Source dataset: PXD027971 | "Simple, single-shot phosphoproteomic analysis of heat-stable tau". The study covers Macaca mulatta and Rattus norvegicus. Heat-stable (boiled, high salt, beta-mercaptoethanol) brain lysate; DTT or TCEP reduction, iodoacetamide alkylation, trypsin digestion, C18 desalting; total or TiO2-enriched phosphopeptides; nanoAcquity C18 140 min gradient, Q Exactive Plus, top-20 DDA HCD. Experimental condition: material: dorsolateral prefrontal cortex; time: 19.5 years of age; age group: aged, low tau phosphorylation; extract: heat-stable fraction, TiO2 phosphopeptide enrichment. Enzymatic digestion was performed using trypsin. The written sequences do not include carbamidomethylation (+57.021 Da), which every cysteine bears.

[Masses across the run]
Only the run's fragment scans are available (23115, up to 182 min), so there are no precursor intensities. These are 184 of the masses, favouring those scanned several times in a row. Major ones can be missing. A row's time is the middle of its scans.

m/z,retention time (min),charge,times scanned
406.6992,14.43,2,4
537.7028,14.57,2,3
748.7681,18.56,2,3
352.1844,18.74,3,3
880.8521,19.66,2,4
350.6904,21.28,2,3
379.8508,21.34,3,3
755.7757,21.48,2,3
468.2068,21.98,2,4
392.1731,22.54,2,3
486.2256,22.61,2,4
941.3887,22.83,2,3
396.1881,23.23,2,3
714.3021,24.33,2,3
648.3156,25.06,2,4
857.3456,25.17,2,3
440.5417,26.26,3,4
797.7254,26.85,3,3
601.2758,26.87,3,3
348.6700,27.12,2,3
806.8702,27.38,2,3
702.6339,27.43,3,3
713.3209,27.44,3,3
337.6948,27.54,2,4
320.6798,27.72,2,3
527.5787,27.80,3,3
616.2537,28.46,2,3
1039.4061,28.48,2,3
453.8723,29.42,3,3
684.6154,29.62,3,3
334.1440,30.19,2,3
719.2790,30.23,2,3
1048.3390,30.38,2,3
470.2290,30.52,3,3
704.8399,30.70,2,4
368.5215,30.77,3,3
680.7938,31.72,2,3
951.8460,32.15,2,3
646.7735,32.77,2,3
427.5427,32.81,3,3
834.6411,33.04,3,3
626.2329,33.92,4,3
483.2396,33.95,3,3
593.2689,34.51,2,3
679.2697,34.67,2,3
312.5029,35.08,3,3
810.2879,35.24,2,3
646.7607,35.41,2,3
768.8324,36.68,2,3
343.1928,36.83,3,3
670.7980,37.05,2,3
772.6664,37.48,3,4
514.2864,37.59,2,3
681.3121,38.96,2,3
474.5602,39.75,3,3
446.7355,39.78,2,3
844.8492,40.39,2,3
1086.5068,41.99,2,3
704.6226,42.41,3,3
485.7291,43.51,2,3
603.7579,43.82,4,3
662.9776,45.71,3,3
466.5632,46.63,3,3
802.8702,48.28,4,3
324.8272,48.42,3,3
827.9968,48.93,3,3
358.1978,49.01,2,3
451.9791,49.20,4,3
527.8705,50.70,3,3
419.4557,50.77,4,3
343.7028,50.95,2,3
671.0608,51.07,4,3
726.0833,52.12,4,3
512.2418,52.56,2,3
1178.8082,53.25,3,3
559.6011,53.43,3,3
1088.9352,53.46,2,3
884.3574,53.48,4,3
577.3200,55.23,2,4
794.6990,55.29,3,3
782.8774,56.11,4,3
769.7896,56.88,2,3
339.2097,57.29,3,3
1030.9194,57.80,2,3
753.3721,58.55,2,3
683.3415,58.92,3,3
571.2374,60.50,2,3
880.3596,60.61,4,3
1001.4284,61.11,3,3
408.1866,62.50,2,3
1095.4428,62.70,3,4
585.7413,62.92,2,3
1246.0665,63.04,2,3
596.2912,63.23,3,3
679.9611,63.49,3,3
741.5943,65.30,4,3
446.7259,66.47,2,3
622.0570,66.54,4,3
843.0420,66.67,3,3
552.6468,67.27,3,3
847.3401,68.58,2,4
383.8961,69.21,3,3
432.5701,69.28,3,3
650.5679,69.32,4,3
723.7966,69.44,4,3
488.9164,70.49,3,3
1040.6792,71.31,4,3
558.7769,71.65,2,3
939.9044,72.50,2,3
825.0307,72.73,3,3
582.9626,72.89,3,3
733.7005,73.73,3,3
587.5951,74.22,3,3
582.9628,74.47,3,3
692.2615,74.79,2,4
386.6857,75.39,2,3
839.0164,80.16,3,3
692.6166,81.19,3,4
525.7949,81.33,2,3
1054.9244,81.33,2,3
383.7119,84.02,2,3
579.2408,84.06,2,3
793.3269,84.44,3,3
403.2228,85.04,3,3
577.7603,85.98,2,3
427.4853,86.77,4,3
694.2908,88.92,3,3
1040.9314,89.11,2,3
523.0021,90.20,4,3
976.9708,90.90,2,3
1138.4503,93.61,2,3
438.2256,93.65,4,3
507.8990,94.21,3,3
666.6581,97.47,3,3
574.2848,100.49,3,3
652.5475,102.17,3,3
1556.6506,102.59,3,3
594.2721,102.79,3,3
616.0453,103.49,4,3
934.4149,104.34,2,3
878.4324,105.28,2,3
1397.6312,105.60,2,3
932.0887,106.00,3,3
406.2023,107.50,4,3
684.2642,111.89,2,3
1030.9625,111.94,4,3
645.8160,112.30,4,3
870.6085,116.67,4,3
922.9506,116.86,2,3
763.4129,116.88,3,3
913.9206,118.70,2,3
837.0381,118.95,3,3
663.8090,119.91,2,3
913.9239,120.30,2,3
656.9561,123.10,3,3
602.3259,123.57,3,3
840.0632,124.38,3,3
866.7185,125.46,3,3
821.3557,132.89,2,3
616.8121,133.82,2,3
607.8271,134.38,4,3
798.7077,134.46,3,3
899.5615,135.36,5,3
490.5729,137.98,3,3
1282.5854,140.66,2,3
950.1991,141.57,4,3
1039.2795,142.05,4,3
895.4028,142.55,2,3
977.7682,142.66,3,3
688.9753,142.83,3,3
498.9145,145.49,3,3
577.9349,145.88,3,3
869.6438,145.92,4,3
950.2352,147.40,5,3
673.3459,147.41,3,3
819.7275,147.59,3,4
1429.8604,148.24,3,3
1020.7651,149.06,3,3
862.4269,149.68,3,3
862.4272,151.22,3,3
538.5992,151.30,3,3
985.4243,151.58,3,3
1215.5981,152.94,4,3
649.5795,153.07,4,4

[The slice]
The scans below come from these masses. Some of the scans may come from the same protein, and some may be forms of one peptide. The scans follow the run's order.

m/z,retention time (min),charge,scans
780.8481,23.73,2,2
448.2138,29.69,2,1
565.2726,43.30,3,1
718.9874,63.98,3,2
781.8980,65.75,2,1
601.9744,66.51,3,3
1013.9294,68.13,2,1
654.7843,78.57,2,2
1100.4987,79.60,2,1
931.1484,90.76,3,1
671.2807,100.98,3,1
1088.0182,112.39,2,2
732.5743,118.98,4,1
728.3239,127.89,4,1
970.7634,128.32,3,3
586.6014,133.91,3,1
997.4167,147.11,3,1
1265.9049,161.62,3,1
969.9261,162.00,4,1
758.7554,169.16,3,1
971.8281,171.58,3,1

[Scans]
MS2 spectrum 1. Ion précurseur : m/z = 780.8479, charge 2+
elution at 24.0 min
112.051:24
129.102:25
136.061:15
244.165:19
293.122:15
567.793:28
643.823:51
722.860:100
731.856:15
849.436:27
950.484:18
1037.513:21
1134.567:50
Ranking:
1) ASTS(ph)PSTSSTSSRPK (60%)
2) AS(ph)TSPSTSSTSSRPK (20%)
3) AST(ph)SPSTSSTSSRPK (5%)
These differ only in where the modification sits.
Source protein: Phosphatase and actin regulator (PHACTR2, F7GEF0)
Fragment assignments, taking the likeliest candidate:
  129.102 y1-H2O+
  244.165 y2+
  567.793 y11++
  731.856 parent-H3PO4++
  849.436 y8+
  950.484 y9+
  1037.513 y10+
  1134.567 y11+

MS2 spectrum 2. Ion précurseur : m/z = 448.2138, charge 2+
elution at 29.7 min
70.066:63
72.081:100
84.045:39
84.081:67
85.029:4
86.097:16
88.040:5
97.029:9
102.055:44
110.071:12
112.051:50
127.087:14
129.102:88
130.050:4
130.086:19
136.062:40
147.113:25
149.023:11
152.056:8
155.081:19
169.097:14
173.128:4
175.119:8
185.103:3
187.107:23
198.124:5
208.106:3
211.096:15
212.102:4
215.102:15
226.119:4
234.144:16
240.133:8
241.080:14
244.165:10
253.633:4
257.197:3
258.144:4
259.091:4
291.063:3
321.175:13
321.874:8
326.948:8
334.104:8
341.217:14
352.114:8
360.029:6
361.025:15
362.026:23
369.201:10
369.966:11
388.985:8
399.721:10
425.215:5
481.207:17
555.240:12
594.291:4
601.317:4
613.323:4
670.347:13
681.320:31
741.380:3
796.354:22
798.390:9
Ranking:
1) VDSLCSSK (99%)
Source protein: G protein regulated inducer of neurite outgrowth 1 (GPRIN1, F6Z5B6)
Fragment assignments:
  72.081 imm. V
  84.081 imm. K-NH3
  86.097 imm. L/I
  88.040 imm. D
  129.102 y1-H2O+
  130.086 y1-NH3+
  147.113 y1+
  187.107 a2+
  215.102 b2+
  234.144 y2+
  321.175 y3+
  481.207 y4+
  594.291 y5+
  681.320 y6+
  796.354 y7+

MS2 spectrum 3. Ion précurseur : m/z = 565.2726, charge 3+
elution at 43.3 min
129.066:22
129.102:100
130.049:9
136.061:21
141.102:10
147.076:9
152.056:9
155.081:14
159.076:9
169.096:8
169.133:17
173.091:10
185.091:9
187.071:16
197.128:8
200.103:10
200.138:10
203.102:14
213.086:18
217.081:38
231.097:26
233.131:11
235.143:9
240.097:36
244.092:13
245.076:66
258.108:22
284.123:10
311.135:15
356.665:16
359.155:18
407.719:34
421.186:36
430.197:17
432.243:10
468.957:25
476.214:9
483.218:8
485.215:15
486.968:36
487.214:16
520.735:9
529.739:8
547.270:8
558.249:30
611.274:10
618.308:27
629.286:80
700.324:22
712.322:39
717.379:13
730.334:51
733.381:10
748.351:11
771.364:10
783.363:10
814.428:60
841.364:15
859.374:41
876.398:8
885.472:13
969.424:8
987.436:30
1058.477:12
Ranking: no confident match

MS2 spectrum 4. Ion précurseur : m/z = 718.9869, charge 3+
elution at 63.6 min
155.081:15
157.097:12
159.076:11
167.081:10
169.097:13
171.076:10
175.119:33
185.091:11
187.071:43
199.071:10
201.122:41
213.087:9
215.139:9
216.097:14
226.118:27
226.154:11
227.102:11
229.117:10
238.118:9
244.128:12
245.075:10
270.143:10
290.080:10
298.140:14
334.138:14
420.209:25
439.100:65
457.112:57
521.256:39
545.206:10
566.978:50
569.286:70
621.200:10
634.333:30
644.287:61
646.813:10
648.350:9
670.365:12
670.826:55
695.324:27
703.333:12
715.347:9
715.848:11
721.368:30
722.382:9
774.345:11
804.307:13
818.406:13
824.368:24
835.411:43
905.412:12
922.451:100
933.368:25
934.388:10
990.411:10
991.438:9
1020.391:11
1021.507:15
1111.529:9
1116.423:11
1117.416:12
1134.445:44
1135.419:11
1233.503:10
Ranking:
1) KDGDEVCESNVSNSITSGEK (99%)
Source protein: A-kinase anchor protein 5 (AKAP5, H9EXM2)
Fragment assignments:
  226.118 b2-H2O+
  227.102 b2-NH3+
  244.128 b2+
  420.209 y4+
  521.256 y5+
  634.333 y6+
  644.287 b6+
  721.368 y7+
  804.307 b7+
  835.411 y8+
  905.412 y9-NH3+
  922.451 y9+
  933.368 b8+
  1020.391 b9+
  1021.507 y10+
  1116.423 b10-H2O+
  1117.416 b10-NH3+
  1134.445 b10+
  1233.503 b11+

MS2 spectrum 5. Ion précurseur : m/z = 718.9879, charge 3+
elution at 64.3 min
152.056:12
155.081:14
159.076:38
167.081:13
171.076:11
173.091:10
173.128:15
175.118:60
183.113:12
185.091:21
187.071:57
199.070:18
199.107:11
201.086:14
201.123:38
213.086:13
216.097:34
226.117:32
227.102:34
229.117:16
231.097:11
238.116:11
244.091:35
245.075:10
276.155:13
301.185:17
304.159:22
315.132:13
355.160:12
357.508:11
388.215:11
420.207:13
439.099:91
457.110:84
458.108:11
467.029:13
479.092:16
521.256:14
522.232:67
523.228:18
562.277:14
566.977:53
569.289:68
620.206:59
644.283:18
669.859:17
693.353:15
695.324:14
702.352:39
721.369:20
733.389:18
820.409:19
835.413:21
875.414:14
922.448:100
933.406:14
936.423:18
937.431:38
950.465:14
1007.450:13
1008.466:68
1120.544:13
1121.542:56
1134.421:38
Same precursor as scan 4. The peaks in common include scan 4's b6+, b10+, y4+, y5+, y7+, y8+ and y9+.
Ranking:
1) KDGDEVCESNVSNSITSGEK (90%)
Source protein: A-kinase anchor protein 5 (AKAP5, H9EXM2)
Fragment assignments:
  226.117 b2-H2O+
  227.102 b2-NH3+
  276.155 y2+
  420.207 y4+
  521.256 y5+
  644.283 b6+
  721.369 y7+
  835.413 y8+
  922.448 y9+
  1134.421 b10+

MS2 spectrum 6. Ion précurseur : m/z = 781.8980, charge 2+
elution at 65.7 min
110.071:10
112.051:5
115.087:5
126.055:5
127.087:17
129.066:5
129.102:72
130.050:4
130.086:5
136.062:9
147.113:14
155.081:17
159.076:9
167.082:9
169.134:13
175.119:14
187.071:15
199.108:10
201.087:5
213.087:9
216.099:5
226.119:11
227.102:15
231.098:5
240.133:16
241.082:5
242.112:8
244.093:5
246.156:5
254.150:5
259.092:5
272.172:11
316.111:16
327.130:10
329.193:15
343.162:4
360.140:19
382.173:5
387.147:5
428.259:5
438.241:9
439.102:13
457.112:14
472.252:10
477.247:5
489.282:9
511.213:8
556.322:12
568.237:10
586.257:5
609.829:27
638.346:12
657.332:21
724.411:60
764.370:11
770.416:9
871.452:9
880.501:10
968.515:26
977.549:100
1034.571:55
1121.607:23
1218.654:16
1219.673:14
Ranking:
1) GETGPSGPVGPAGAVGPR (99%)
Source protein: Collagen alpha-2(I) chain (COL1A2, H9Z2D1)
Fragment assignments:
  127.087 internal GP-CO
  129.066 internal AG
  155.081 internal GP
  159.076 a2+
  175.119 y1+
  187.071 b2+
  213.087 internal ET-H2O
  226.119 internal GPA
  231.098 internal ET
  242.112 internal GPS
  254.150 internal GPV
  272.172 y2+
  327.130 b4-H2O+
  329.193 y3+
  343.162 internal TGPS
  428.259 y4+
  489.282 y11++
  511.213 b6-H2O+
  556.322 y6+
  568.237 b7-H2O+
  586.257 b7+
  609.829 y14++
  638.346 y15++
  724.411 y8+
  764.370 b9-H2O+
  880.501 y10+
  977.549 y11+
  1034.571 y12+
  1121.607 y13+
  1218.654 y14+

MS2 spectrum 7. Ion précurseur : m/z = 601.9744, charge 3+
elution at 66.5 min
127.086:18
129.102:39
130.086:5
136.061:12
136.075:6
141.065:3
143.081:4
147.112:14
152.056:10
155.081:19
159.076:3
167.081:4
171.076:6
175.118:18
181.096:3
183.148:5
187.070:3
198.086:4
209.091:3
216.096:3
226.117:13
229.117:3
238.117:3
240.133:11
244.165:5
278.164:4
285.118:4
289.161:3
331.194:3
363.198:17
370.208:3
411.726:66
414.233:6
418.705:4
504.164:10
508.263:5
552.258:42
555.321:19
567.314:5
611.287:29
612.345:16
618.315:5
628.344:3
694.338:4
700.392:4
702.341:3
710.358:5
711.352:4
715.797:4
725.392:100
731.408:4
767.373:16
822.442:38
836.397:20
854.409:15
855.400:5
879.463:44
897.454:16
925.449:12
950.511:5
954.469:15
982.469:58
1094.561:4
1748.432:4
Ranking:
1) RGPNGEVGSAGPP(ox)GPP(ox)GLR (70%)
2) anything else (30%)
Source protein: Collagen alpha-2(I) chain (COL1A2, H9Z2D1), if the peptide is right
Fragment assignments:
  127.086 internal GP-CO
  141.065 internal SA-H2O
  143.081 internal P(ox)G-CO
  155.081 internal GP
  159.076 internal SA
  171.076 internal P(ox)G
  175.118 y1+
  187.070 internal GE
  198.086 internal GSA-H2O
  216.096 internal GSA
  226.117 internal AGP
  229.117 internal EV
  278.164 y5++
  363.198 y7++
  411.726 y8++
  418.705 b9-H2O++
  555.321 y5+
  611.287 b6+
  612.345 y6+
  710.358 b7+
  725.392 y7+
  767.373 b8+
  822.442 y8+
  836.397 b9-H2O+
  854.409 b9+
  879.463 y9+
  897.454 a10+
  925.449 b10+
  950.511 y10+
  954.469 a11+
  982.469 b11+
  1094.561 y12+

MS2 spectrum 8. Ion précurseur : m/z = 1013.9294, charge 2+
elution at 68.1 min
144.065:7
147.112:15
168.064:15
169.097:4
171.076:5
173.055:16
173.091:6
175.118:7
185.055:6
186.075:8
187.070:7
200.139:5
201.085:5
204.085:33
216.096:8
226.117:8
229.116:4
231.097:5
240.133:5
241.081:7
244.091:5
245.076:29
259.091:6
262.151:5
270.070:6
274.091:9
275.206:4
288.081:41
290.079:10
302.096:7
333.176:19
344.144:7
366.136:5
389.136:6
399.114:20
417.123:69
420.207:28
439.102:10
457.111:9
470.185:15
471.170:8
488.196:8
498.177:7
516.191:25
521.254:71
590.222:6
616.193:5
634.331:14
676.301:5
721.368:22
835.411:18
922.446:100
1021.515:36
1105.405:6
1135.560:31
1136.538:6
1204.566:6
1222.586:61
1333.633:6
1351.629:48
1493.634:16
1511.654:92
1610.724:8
Against scan 4, this peptide measures about 128.09 Da lighter. Recurring here: that scan's y4+, y5+, y6+, y7+, y8+, y9+ and y10+. Shifted by that mass: that scan's b6+ to 516.191 (b5+ here), b11+ to 1105.405 (b10+ here).
Ranking:
1) DGDEVCESNVSNSITSGEK (99%)
Source protein: A-kinase anchor protein 5 (AKAP5, H9EXM2)
Fragment assignments:
  147.112 y1+
  173.055 b2+
  187.070 internal GE
  229.116 internal EV
  245.076 internal DE
  270.070 b3-H2O+
  288.081 b3+
  290.079 internal CE
  302.096 internal GDE
  333.176 y3+
  344.144 internal DEV
  399.114 b4-H2O+
  417.123 b4+
  420.207 y4+
  488.196 a5+
  498.177 b5-H2O+
  516.191 b5+
  521.254 y5+
  634.331 y6+
  721.368 y7+
  835.411 y8+
  922.446 y9+
  1021.515 y10+
  1105.405 b10+
  1135.560 y11+
  1204.566 y12-H2O+
  1222.586 y12+
  1351.629 y13+
  1493.634 y14-H2O+
  1511.654 y14+
  1610.724 y15+

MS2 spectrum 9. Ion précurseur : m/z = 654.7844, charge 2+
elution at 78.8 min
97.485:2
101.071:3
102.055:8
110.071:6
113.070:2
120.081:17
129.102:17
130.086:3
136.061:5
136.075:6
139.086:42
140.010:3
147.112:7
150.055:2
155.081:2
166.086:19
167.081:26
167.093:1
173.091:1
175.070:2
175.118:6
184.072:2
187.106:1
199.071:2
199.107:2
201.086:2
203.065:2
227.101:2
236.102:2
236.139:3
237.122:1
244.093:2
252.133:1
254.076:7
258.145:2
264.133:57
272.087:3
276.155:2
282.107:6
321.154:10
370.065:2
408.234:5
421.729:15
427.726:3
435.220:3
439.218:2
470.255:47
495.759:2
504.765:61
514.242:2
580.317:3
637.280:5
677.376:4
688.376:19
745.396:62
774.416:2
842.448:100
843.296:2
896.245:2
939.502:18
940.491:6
Ranking:
1) DSS(ph)PPGPRPTAF (99%)
Source protein: G protein regulated inducer of neurite outgrowth 1 (GPRIN1, F6Z5B6)
Fragment assignments:
  120.081 imm. F
  155.081 internal PG
  166.086 y1+
  173.091 internal TA
  175.070 a2+
  199.107 internal PT
  203.065 b2+
  237.122 y2+
  252.133 internal PPG
  272.087 b3-H3PO4+
  370.065 b3+
  408.234 internal PGPR
  421.729 y8++
  435.220 y4+
  470.255 y9++
  504.765 y10-H3PO4++
  688.376 y6+
  745.396 y7+
  842.448 y8+
  939.502 y9+

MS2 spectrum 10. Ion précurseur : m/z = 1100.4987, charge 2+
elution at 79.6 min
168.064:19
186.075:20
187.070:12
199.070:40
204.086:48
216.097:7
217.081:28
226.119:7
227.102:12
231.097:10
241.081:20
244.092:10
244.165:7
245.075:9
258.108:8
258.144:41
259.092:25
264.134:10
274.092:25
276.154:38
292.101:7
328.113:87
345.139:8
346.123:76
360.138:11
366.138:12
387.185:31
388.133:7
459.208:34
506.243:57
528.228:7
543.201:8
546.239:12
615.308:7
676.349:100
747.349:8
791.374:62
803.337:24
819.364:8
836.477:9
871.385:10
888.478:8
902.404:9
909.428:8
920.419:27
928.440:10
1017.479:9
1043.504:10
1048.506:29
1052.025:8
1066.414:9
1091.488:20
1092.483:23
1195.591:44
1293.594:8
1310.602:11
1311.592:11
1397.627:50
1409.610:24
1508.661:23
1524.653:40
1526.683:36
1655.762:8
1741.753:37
Ranking:
1) DTELSQESDFKEN(deam)GITEEK (99%)
Source protein: A-kinase anchor protein 5 (AKAP5, H9EXM2)
Fragment assignments:
  199.070 b2-H2O+
  216.097 internal SQ
  217.081 b2+
  231.097 internal TE
  241.081 internal EE-H2O
  245.075 internal EN(deam)
  258.108 internal QE
  258.144 y2-H2O+
  259.092 internal EE
  276.154 y2+
  328.113 b3-H2O+
  345.139 internal SQE
  346.123 b3+
  360.138 internal TEE
  387.185 y3-H2O+
  459.208 b4+
  506.243 y4+
  528.228 b5-H2O+
  546.239 b5+
  676.349 y6+
  791.374 y7+
  803.337 b7+
  819.364 y14-NH3++
  871.385 y15++
  902.404 y8-H2O+
  920.419 y8+
  1048.506 y9+
  1091.488 parent-H2O++
  1195.591 y10+
  1293.594 y11-NH3+
  1310.602 y11+
  1397.627 y12+
  1409.610 b12+
  1508.661 y13-H2O+
  1526.683 y13+
  1741.753 y15+

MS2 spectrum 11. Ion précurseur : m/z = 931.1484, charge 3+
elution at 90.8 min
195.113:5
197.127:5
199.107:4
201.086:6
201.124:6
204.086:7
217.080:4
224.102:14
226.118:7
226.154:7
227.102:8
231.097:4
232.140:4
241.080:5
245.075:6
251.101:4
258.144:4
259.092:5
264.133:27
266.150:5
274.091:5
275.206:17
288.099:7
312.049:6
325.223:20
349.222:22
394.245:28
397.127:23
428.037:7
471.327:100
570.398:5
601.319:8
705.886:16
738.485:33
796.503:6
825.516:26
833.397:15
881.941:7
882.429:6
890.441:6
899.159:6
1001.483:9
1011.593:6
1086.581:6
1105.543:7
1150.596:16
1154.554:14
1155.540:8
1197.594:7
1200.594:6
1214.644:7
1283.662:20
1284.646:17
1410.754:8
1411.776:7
Ranking:
1) KPPAPPSPVQSQS(ph)PSTNWSPAVPVKK (85%)
2) anything else (15%)
Source protein: Serine/arginine repetitive matrix protein 1 (SRRM1, F7FWH8)
Fragment assignments:
  195.113 internal PP
  197.127 internal PV
  226.154 b2+
  266.150 internal PPA
  275.206 y2+
  325.223 internal PVK
  394.245 b4+
  471.327 y4+
  570.398 y5+
  705.886 y13++
  738.485 y7+
  825.516 y8+
  1001.483 y18-H2O++
  1011.593 y9+
  1086.581 b11+
  1150.596 y22-H3PO4++
  1214.644 b12+
  1410.754 y13+

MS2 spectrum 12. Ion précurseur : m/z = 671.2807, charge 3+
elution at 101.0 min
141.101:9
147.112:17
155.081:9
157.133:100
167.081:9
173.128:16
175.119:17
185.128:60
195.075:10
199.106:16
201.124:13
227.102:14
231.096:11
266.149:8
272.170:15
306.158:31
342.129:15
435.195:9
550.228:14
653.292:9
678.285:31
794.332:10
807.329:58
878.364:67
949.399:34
Ranking:
1) ALEPEDLS(ph)QAAEQDEMR (99%)
Source protein: Somatostatin (SST, F6TGD4)
Fragment assignments:
  157.133 a2+
  175.119 y1+
  185.128 b2+
  199.106 internal EP-CO
  227.102 internal EP
  306.158 y2+
  342.129 internal PED
  435.195 y3+
  550.228 y4+
  678.285 y5+
  807.329 y6+
  878.364 y7+
  949.399 y8+

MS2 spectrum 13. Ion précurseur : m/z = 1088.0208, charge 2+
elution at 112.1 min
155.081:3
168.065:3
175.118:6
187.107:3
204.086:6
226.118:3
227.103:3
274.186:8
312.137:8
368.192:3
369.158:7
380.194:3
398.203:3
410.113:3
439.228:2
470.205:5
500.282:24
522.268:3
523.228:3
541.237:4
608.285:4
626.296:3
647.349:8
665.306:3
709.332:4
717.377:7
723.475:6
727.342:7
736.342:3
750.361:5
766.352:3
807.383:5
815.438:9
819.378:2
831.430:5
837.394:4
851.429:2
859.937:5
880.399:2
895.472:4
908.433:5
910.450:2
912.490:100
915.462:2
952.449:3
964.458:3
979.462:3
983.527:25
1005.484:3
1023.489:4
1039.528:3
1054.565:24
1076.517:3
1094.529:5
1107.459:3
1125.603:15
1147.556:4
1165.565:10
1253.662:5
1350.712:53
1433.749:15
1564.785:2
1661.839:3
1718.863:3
Ranking:
1) SVATGPMT(ph)PQAAAPPAFPEVR (99%)
Source protein: G protein regulated inducer of neurite outgrowth 1 (GPRIN1, F6Z5B6)
Fragment assignments:
  155.081 internal GP
  175.118 y1+
  187.107 b2+
  226.118 internal PQ
  227.103 internal PE
  274.186 y2+
  368.192 internal PQAA
  398.203 b5-H2O+
  410.113 internal PMT(ph)
  439.228 internal PQAAA
  500.282 y4+
  626.296 b7-H2O+
  647.349 y5+
  717.377 y14-H3PO4++
  727.342 b8-H3PO4+
  815.438 y7+
  831.430 y16-H3PO4++
  859.937 y17-H3PO4++
  895.472 y8-NH3+
  910.450 y18-H3PO4++
  912.490 y8+
  952.449 b10-H3PO4+
  983.527 y9+
  1023.489 b11-H3PO4+
  1054.565 y10+
  1094.529 b12-H3PO4+
  1125.603 y11+
  1165.565 b13-H3PO4+
  1253.662 y12+
  1350.712 y13+
  1433.749 y14-H3PO4+
  1564.785 y15-H3PO4+
  1661.839 y16-H3PO4+
  1718.863 y17-H3PO4+

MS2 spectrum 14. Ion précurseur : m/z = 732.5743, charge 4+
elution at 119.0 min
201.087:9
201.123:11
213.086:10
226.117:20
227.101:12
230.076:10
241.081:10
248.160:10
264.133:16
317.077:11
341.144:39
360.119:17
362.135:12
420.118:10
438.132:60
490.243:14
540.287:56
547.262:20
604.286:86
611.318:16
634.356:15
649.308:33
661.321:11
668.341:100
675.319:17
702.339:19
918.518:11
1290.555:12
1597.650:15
Ranking:
1) DSS(ph)PPGPRPTAFFCPQDGSLGAGGPAM(ox)R picked at isotope +1 (40%)
2) DS(ph)SPPGPRPTAFFCPQDGSLGAGGPAM(ox)R picked at isotope +1 (10%)
3) anything else (50%)
These differ only in where the modification sits.
Source protein: G protein regulated inducer of neurite outgrowth 1 (GPRIN1, F6Z5B6), if the peptide is right
Fragment assignments, taking the likeliest candidate:
  226.117 internal GPA
  341.144 internal PQD
  490.243 y4+
  540.287 y6-CH4SO+
  547.262 y5+
  604.286 y6+
  668.341 y8-CH4SO+
  675.319 y7+
  1290.555 b12+
  1597.650 b14+

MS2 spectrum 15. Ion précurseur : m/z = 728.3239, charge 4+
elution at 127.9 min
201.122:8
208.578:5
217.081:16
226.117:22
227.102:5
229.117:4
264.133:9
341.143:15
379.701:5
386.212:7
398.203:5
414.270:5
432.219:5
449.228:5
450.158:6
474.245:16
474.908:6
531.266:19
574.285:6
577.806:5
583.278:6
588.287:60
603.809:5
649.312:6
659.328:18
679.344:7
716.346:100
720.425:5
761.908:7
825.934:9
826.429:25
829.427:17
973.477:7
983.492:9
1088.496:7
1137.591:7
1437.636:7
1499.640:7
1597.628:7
Ranking:
1) DSS(ph)PPGPRPTAFFCPQDGSLGAGGPAMR (60%)
2) DS(ph)SPPGPRPTAFFCPQDGSLGAGGPAMR (20%)
3) DSSPPGPRPT(ph)AFFCPQDGSLGAGGPAMR (5%)
These differ only in where the modification sits.
Source protein: G protein regulated inducer of neurite outgrowth 1 (GPRIN1, F6Z5B6)
Fragment assignments, taking the likeliest candidate:
  201.122 internal SL
  226.117 internal PQ
  229.117 y4-NH3++
  341.143 internal PQD
  474.245 y4+
  531.266 y5+
  588.287 y6+
  659.328 y7+
  716.346 y8+
  829.427 y9+
  973.477 y11+
  1088.496 y12+
  1499.640 b14-H3PO4+
  1597.628 b14+

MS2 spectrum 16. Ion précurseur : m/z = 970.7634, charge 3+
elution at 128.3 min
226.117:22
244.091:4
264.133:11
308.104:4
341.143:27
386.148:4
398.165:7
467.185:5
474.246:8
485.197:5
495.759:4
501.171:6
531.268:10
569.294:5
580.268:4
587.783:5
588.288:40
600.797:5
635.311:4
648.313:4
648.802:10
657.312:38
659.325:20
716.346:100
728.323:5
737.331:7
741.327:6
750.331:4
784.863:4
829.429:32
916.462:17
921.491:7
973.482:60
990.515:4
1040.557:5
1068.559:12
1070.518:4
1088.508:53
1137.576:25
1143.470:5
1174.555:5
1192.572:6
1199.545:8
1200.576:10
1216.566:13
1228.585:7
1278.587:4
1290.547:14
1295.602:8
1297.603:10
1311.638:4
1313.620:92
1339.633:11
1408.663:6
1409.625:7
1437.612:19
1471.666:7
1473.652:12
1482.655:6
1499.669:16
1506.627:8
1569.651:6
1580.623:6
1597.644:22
Ranking:
1) DSS(ph)PPGPRPTAFFCPQDGSLGAGGPAMR (65%)
2) DS(ph)SPPGPRPTAFFCPQDGSLGAGGPAMR (25%)
These differ only in where the modification sits.
Source protein: G protein regulated inducer of neurite outgrowth 1 (GPRIN1, F6Z5B6)
Fragment assignments, taking the likeliest candidate:
  226.117 internal PQ
  244.091 internal QD
  308.104 internal FC
  341.143 internal PQD
  386.148 internal CPQ
  398.165 internal PQDG
  474.246 y4+
  485.197 internal PQDGS
  501.171 internal CPQD
  531.268 y5+
  588.288 y6+
  648.313 y14-H2O++
  648.802 y14-NH3++
  657.312 y14++
  659.325 y7+
  716.346 y8+
  728.323 y15-H2O++
  737.331 y15++
  750.331 b14-H3PO4++
  829.429 y9+
  916.462 y10+
  973.482 y11+
  1088.508 y12+
  1143.470 b11+
  1192.572 b12-H3PO4+
  1199.545 y13-NH3+
  1216.566 y13+
  1290.547 b12+
  1295.602 y14-H2O+
  1313.620 y14+
  1339.633 b13-H3PO4+
  1409.625 a13+
  1437.612 b13+
  1473.652 y15+
  1499.669 b14-H3PO4+
  1569.651 a14+
  1580.623 b14-NH3+
  1597.644 b14+

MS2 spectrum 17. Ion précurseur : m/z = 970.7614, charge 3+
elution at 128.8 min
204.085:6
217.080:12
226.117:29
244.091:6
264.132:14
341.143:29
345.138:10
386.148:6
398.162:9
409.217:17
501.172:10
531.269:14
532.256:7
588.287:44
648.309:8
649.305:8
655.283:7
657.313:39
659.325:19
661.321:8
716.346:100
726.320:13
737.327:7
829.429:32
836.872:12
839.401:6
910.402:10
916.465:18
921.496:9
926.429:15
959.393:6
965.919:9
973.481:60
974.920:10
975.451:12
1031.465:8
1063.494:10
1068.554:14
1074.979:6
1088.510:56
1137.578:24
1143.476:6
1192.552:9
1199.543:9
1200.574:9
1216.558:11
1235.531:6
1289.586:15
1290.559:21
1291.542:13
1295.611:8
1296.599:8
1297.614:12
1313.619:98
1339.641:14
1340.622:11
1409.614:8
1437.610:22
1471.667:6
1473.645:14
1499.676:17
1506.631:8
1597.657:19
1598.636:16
Ranking:
1) DSS(ph)PPGPRPTAFFCPQDGSLGAGGPAMR (60%)
2) DS(ph)SPPGPRPTAFFCPQDGSLGAGGPAMR (25%)
3) anything else (15%)
These differ only in where the modification sits.
Source protein: G protein regulated inducer of neurite outgrowth 1 (GPRIN1, F6Z5B6)
Fragment assignments, taking the likeliest candidate:
  226.117 internal PQ
  244.091 internal QD
  341.143 internal PQD
  386.148 internal CPQ
  398.162 internal PQDG
  501.172 internal CPQD
  531.269 y5+
  588.287 y6+
  648.309 y14-H2O++
  657.313 y14++
  659.325 y7+
  716.346 y8+
  737.327 y15++
  829.429 y9+
  916.465 y10+
  973.481 y11+
  1088.510 y12+
  1143.476 b11+
  1199.543 y13-NH3+
  1216.558 y13+
  1295.611 y14-H2O+
  1296.599 y14-NH3+
  1313.619 y14+
  1339.641 b13-H3PO4+
  1409.614 a13+
  1437.610 b13+
  1473.645 y15+
  1499.676 b14-H3PO4+

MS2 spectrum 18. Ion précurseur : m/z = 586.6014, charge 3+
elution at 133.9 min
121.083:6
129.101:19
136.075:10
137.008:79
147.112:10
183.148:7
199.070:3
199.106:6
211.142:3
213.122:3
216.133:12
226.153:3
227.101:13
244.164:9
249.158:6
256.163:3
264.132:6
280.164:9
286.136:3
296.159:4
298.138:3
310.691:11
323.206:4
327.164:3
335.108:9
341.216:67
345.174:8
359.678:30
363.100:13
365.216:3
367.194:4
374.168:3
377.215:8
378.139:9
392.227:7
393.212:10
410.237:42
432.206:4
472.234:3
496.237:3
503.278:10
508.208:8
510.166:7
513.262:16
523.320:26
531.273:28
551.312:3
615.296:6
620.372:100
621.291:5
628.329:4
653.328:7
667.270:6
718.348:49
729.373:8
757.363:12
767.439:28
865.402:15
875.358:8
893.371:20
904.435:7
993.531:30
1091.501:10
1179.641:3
Ranking: no reliable match

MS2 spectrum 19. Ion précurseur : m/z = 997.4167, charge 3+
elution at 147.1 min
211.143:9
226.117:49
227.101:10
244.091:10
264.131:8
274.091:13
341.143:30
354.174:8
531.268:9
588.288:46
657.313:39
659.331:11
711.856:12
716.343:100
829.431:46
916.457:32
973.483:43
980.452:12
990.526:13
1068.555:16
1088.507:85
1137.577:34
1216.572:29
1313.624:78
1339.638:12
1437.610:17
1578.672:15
Ranking:
1) DS(ph)S(ph)PPGPRPTAFFCPQDGSLGAGGPAMR (60%)
2) DSS(ph)PPGPRPT(ph)AFFCPQDGSLGAGGPAMR (25%)
3) DS(ph)SPPGPRPT(ph)AFFCPQDGSLGAGGPAMR (5%)
These differ only in where the modification sits.
Source protein: G protein regulated inducer of neurite outgrowth 1 (GPRIN1, F6Z5B6)
Fragment assignments, taking the likeliest candidate:
  226.117 internal PQ
  244.091 internal QD
  341.143 internal PQD
  531.268 y5+
  588.288 y6+
  657.313 y14++
  659.331 y7+
  716.343 y8+
  829.431 y9+
  916.457 y10+
  973.483 y11+
  1088.507 y12+
  1216.572 y13+
  1313.624 y14+

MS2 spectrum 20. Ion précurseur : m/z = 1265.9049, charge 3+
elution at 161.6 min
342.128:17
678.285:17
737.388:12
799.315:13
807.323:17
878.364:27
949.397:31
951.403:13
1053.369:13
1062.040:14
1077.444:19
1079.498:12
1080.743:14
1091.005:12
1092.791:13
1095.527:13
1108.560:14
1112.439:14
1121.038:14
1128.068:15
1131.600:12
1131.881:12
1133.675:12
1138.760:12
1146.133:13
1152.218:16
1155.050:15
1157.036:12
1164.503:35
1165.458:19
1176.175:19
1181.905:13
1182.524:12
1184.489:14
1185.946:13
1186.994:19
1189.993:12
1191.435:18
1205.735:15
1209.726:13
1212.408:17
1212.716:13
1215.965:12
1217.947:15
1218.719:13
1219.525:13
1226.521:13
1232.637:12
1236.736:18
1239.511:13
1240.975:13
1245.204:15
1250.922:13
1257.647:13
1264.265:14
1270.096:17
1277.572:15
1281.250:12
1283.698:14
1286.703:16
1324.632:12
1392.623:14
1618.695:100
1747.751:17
Against scan 12, the neutral mass is about 1783.87 Da heavier. Shared peaks include that scan's y5+, y6+, y7+ and y8+.
Ranking:
1) YFLAELLSEPNQTENDALEPEDLSQAAEQDEMR (90%)
Source protein: Somatostatin (SST, F6TGD4)
Fragment assignments:
  342.128 internal PED
  678.285 y5+
  737.388 b6+
  807.323 y6+
  878.364 y7+
  949.397 y8+
  1077.444 y9+
  1164.503 y10+
  1186.994 y21-H2O++
  1277.572 y11+
  1392.623 y12+
  1618.695 y14+
  1747.751 y15+

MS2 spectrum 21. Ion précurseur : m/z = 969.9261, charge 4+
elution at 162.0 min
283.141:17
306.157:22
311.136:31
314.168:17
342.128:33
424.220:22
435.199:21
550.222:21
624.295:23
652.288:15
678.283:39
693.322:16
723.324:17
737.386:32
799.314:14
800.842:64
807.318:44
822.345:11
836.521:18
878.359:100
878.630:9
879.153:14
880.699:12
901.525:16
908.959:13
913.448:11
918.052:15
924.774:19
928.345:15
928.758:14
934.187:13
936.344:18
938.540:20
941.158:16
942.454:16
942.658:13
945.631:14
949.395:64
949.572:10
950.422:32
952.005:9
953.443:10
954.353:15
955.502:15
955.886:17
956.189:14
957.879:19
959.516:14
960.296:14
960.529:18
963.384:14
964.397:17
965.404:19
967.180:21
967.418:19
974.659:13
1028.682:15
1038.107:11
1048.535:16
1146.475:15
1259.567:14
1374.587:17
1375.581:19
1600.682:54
Ranking:
1) YFLAELLSEPNQTENDALEPEDLS(ph)QAAEQDEMR picked at isotope +1 (60%)
2) YFLAELLSEPNQTEN(deam)DALEPEDLS(ph)QAAEQDEMR (10%)
3) YFLAELLSEPN(deam)QTENDALEPEDLS(ph)QAAEQDEMR (10%)
4) anything else (20%)
Deamidation and a 13C precursor both add about 1 Da.
Source protein: Somatostatin (SST, F6TGD4)
Fragment assignments, taking the likeliest candidate:
  283.141 a2+
  306.157 y2+
  311.136 b2+
  314.168 internal LAE
  342.128 internal PED
  424.220 b3+
  435.199 y3+
  550.222 y4+
  624.295 b5+
  678.283 y5+
  737.386 b6+
  800.842 y14-H3PO4++
  807.318 y6+
  878.359 y7+
  949.395 y8+
  965.404 parent-NH3++++
  1048.535 b9-H2O+
  1146.475 y10-H3PO4+
  1259.567 y11-H3PO4+
  1374.587 y12-H3PO4+
  1375.581 y12-H3PO4+ isotope
  1600.682 y14-H3PO4+

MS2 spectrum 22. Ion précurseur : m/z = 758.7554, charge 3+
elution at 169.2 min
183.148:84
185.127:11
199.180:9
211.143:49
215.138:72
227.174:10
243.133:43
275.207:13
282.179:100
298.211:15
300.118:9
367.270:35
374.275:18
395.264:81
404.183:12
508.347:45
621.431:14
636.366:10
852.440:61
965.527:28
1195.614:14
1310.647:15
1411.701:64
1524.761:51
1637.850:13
Ranking:
1) IEPIAIIITDTEISEFDVKK (99%)
Source protein: A-kinase anchor protein 5 (AKAP5, H9EXM2)
Fragment assignments:
  183.148 internal PI-CO
  185.127 internal IA
  199.180 internal II-CO
  211.143 internal PI
  215.138 a2+
  227.174 internal II
  243.133 b2+
  275.207 y2+
  282.179 internal PIA
  298.211 internal IAI
  374.275 y3+
  395.264 internal PIAI
  508.347 internal PIAII
  621.431 internal PIAIII
  636.366 y5+
  852.440 y7+
  965.527 y8+
  1195.614 y10+
  1310.647 y11+
  1411.701 y12+
  1524.761 y13+
  1637.850 y14+

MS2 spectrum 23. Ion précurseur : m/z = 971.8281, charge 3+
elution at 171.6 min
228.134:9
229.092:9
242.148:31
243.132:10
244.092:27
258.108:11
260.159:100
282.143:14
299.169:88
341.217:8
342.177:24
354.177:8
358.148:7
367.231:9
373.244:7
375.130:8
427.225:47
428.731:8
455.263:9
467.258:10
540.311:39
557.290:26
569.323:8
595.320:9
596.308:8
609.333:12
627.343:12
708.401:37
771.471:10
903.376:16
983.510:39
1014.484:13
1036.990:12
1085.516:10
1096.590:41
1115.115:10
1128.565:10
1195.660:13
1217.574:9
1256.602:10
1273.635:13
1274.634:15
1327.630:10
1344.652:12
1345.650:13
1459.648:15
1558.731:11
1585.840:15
Ranking:
1) NAIQLSVEQLVNEMASDDNKINNLLQ (90%)
Source protein: A-kinase anchor protein 5 (AKAP5, H9EXM2)
Fragment assignments:
  228.134 internal IN
  229.092 internal NN
  242.148 y2-H2O+
  243.132 y2-NH3+
  244.092 internal NE
  258.108 internal EQ
  260.159 y2+
  282.143 b3-NH3+
  299.169 b3+
  341.217 internal QLV
  342.177 internal INN
  373.244 y3+
  375.130 internal NEM
  427.225 b4+
  540.311 b5+
  609.333 b6-H2O+
  627.343 b6+
  708.401 b7-H2O+
  983.510 b9+
  1085.516 y19-H2O++
  1096.590 b10+
  1195.660 b11+
  1256.602 y11-NH3+
  1273.635 y11+
  1274.634 y11+ isotope
  1327.630 y12-NH3+
  1344.652 y12+
  1345.650 y12+ isotope

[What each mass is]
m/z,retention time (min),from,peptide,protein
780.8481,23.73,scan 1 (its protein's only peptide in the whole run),ASTS(ph)PSTSSTSSRPK (site uncertain),PHACTR2 (rests on one peptide)
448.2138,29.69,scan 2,VDSLCSSK,GPRIN1
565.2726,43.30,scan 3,unlabelled,-
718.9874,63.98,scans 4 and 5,KDGDEVCESNVSNSITSGEK,AKAP5
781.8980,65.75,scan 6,GETGPSGPVGPAGAVGPR,COL1A2
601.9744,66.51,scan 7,RGPNGEVGSAGPP(ox)GPP(ox)GLR (uncertain),"COL1A2, if the peptide is right"
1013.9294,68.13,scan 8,DGDEVCESNVSNSITSGEK,AKAP5
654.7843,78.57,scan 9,DSS(ph)PPGPRPTAF,GPRIN1
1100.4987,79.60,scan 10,DTELSQESDFKEN(deam)GITEEK,AKAP5
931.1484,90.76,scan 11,KPPAPPSPVQSQS(ph)PSTNWSPAVPVKK,SRRM1
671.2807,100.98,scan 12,ALEPEDLS(ph)QAAEQDEMR,SST
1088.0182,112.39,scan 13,SVATGPMT(ph)PQAAAPPAFPEVR,GPRIN1
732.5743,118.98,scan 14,DSS(ph)PPGPRPTAFFCPQDGSLGAGGPAM(ox)R picked at isotope +1 (only a guess),"GPRIN1, if the peptide is right"
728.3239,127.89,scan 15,DSS(ph)PPGPRPTAFFCPQDGSLGAGGPAMR (site uncertain),GPRIN1
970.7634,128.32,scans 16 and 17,DSS(ph)PPGPRPTAFFCPQDGSLGAGGPAMR (site uncertain),GPRIN1
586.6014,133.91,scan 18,unlabelled,-
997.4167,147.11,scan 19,DS(ph)S(ph)PPGPRPTAFFCPQDGSLGAGGPAMR (site uncertain),GPRIN1
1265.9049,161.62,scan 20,YFLAELLSEPNQTENDALEPEDLSQAAEQDEMR,SST
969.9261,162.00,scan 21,YFLAELLSEPNQTENDALEPEDLS(ph)QAAEQDEMR picked at isotope +1 (uncertain),SST
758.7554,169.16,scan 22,IEPIAIIITDTEISEFDVKK,AKAP5
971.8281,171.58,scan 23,NAIQLSVEQLVNEMASDDNKINNLLQ,AKAP5

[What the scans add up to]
- Scans 2, 9, 13, 15, 16, 17 and 19: 4 peptides of G protein regulated inducer of neurite outgrowth 1 (GPRIN1, F6Z5B6). These scans cover residues 16-43, 166-173 and 824-844 of its 962 residues. Scan 14 may belong here too.
- Scans 4, 5, 8, 10, 22 and 23: 5 peptides of A-kinase anchor protein 5 (AKAP5, H9EXM2). These scans cover residues 189-208, 308-326, 335-354 and 402-427 of its 427 residues.
- Scans 12, 20 and 21: 2 peptides of Somatostatin (SST, F6TGD4). These scans cover residues 51-83 of its 116 residues.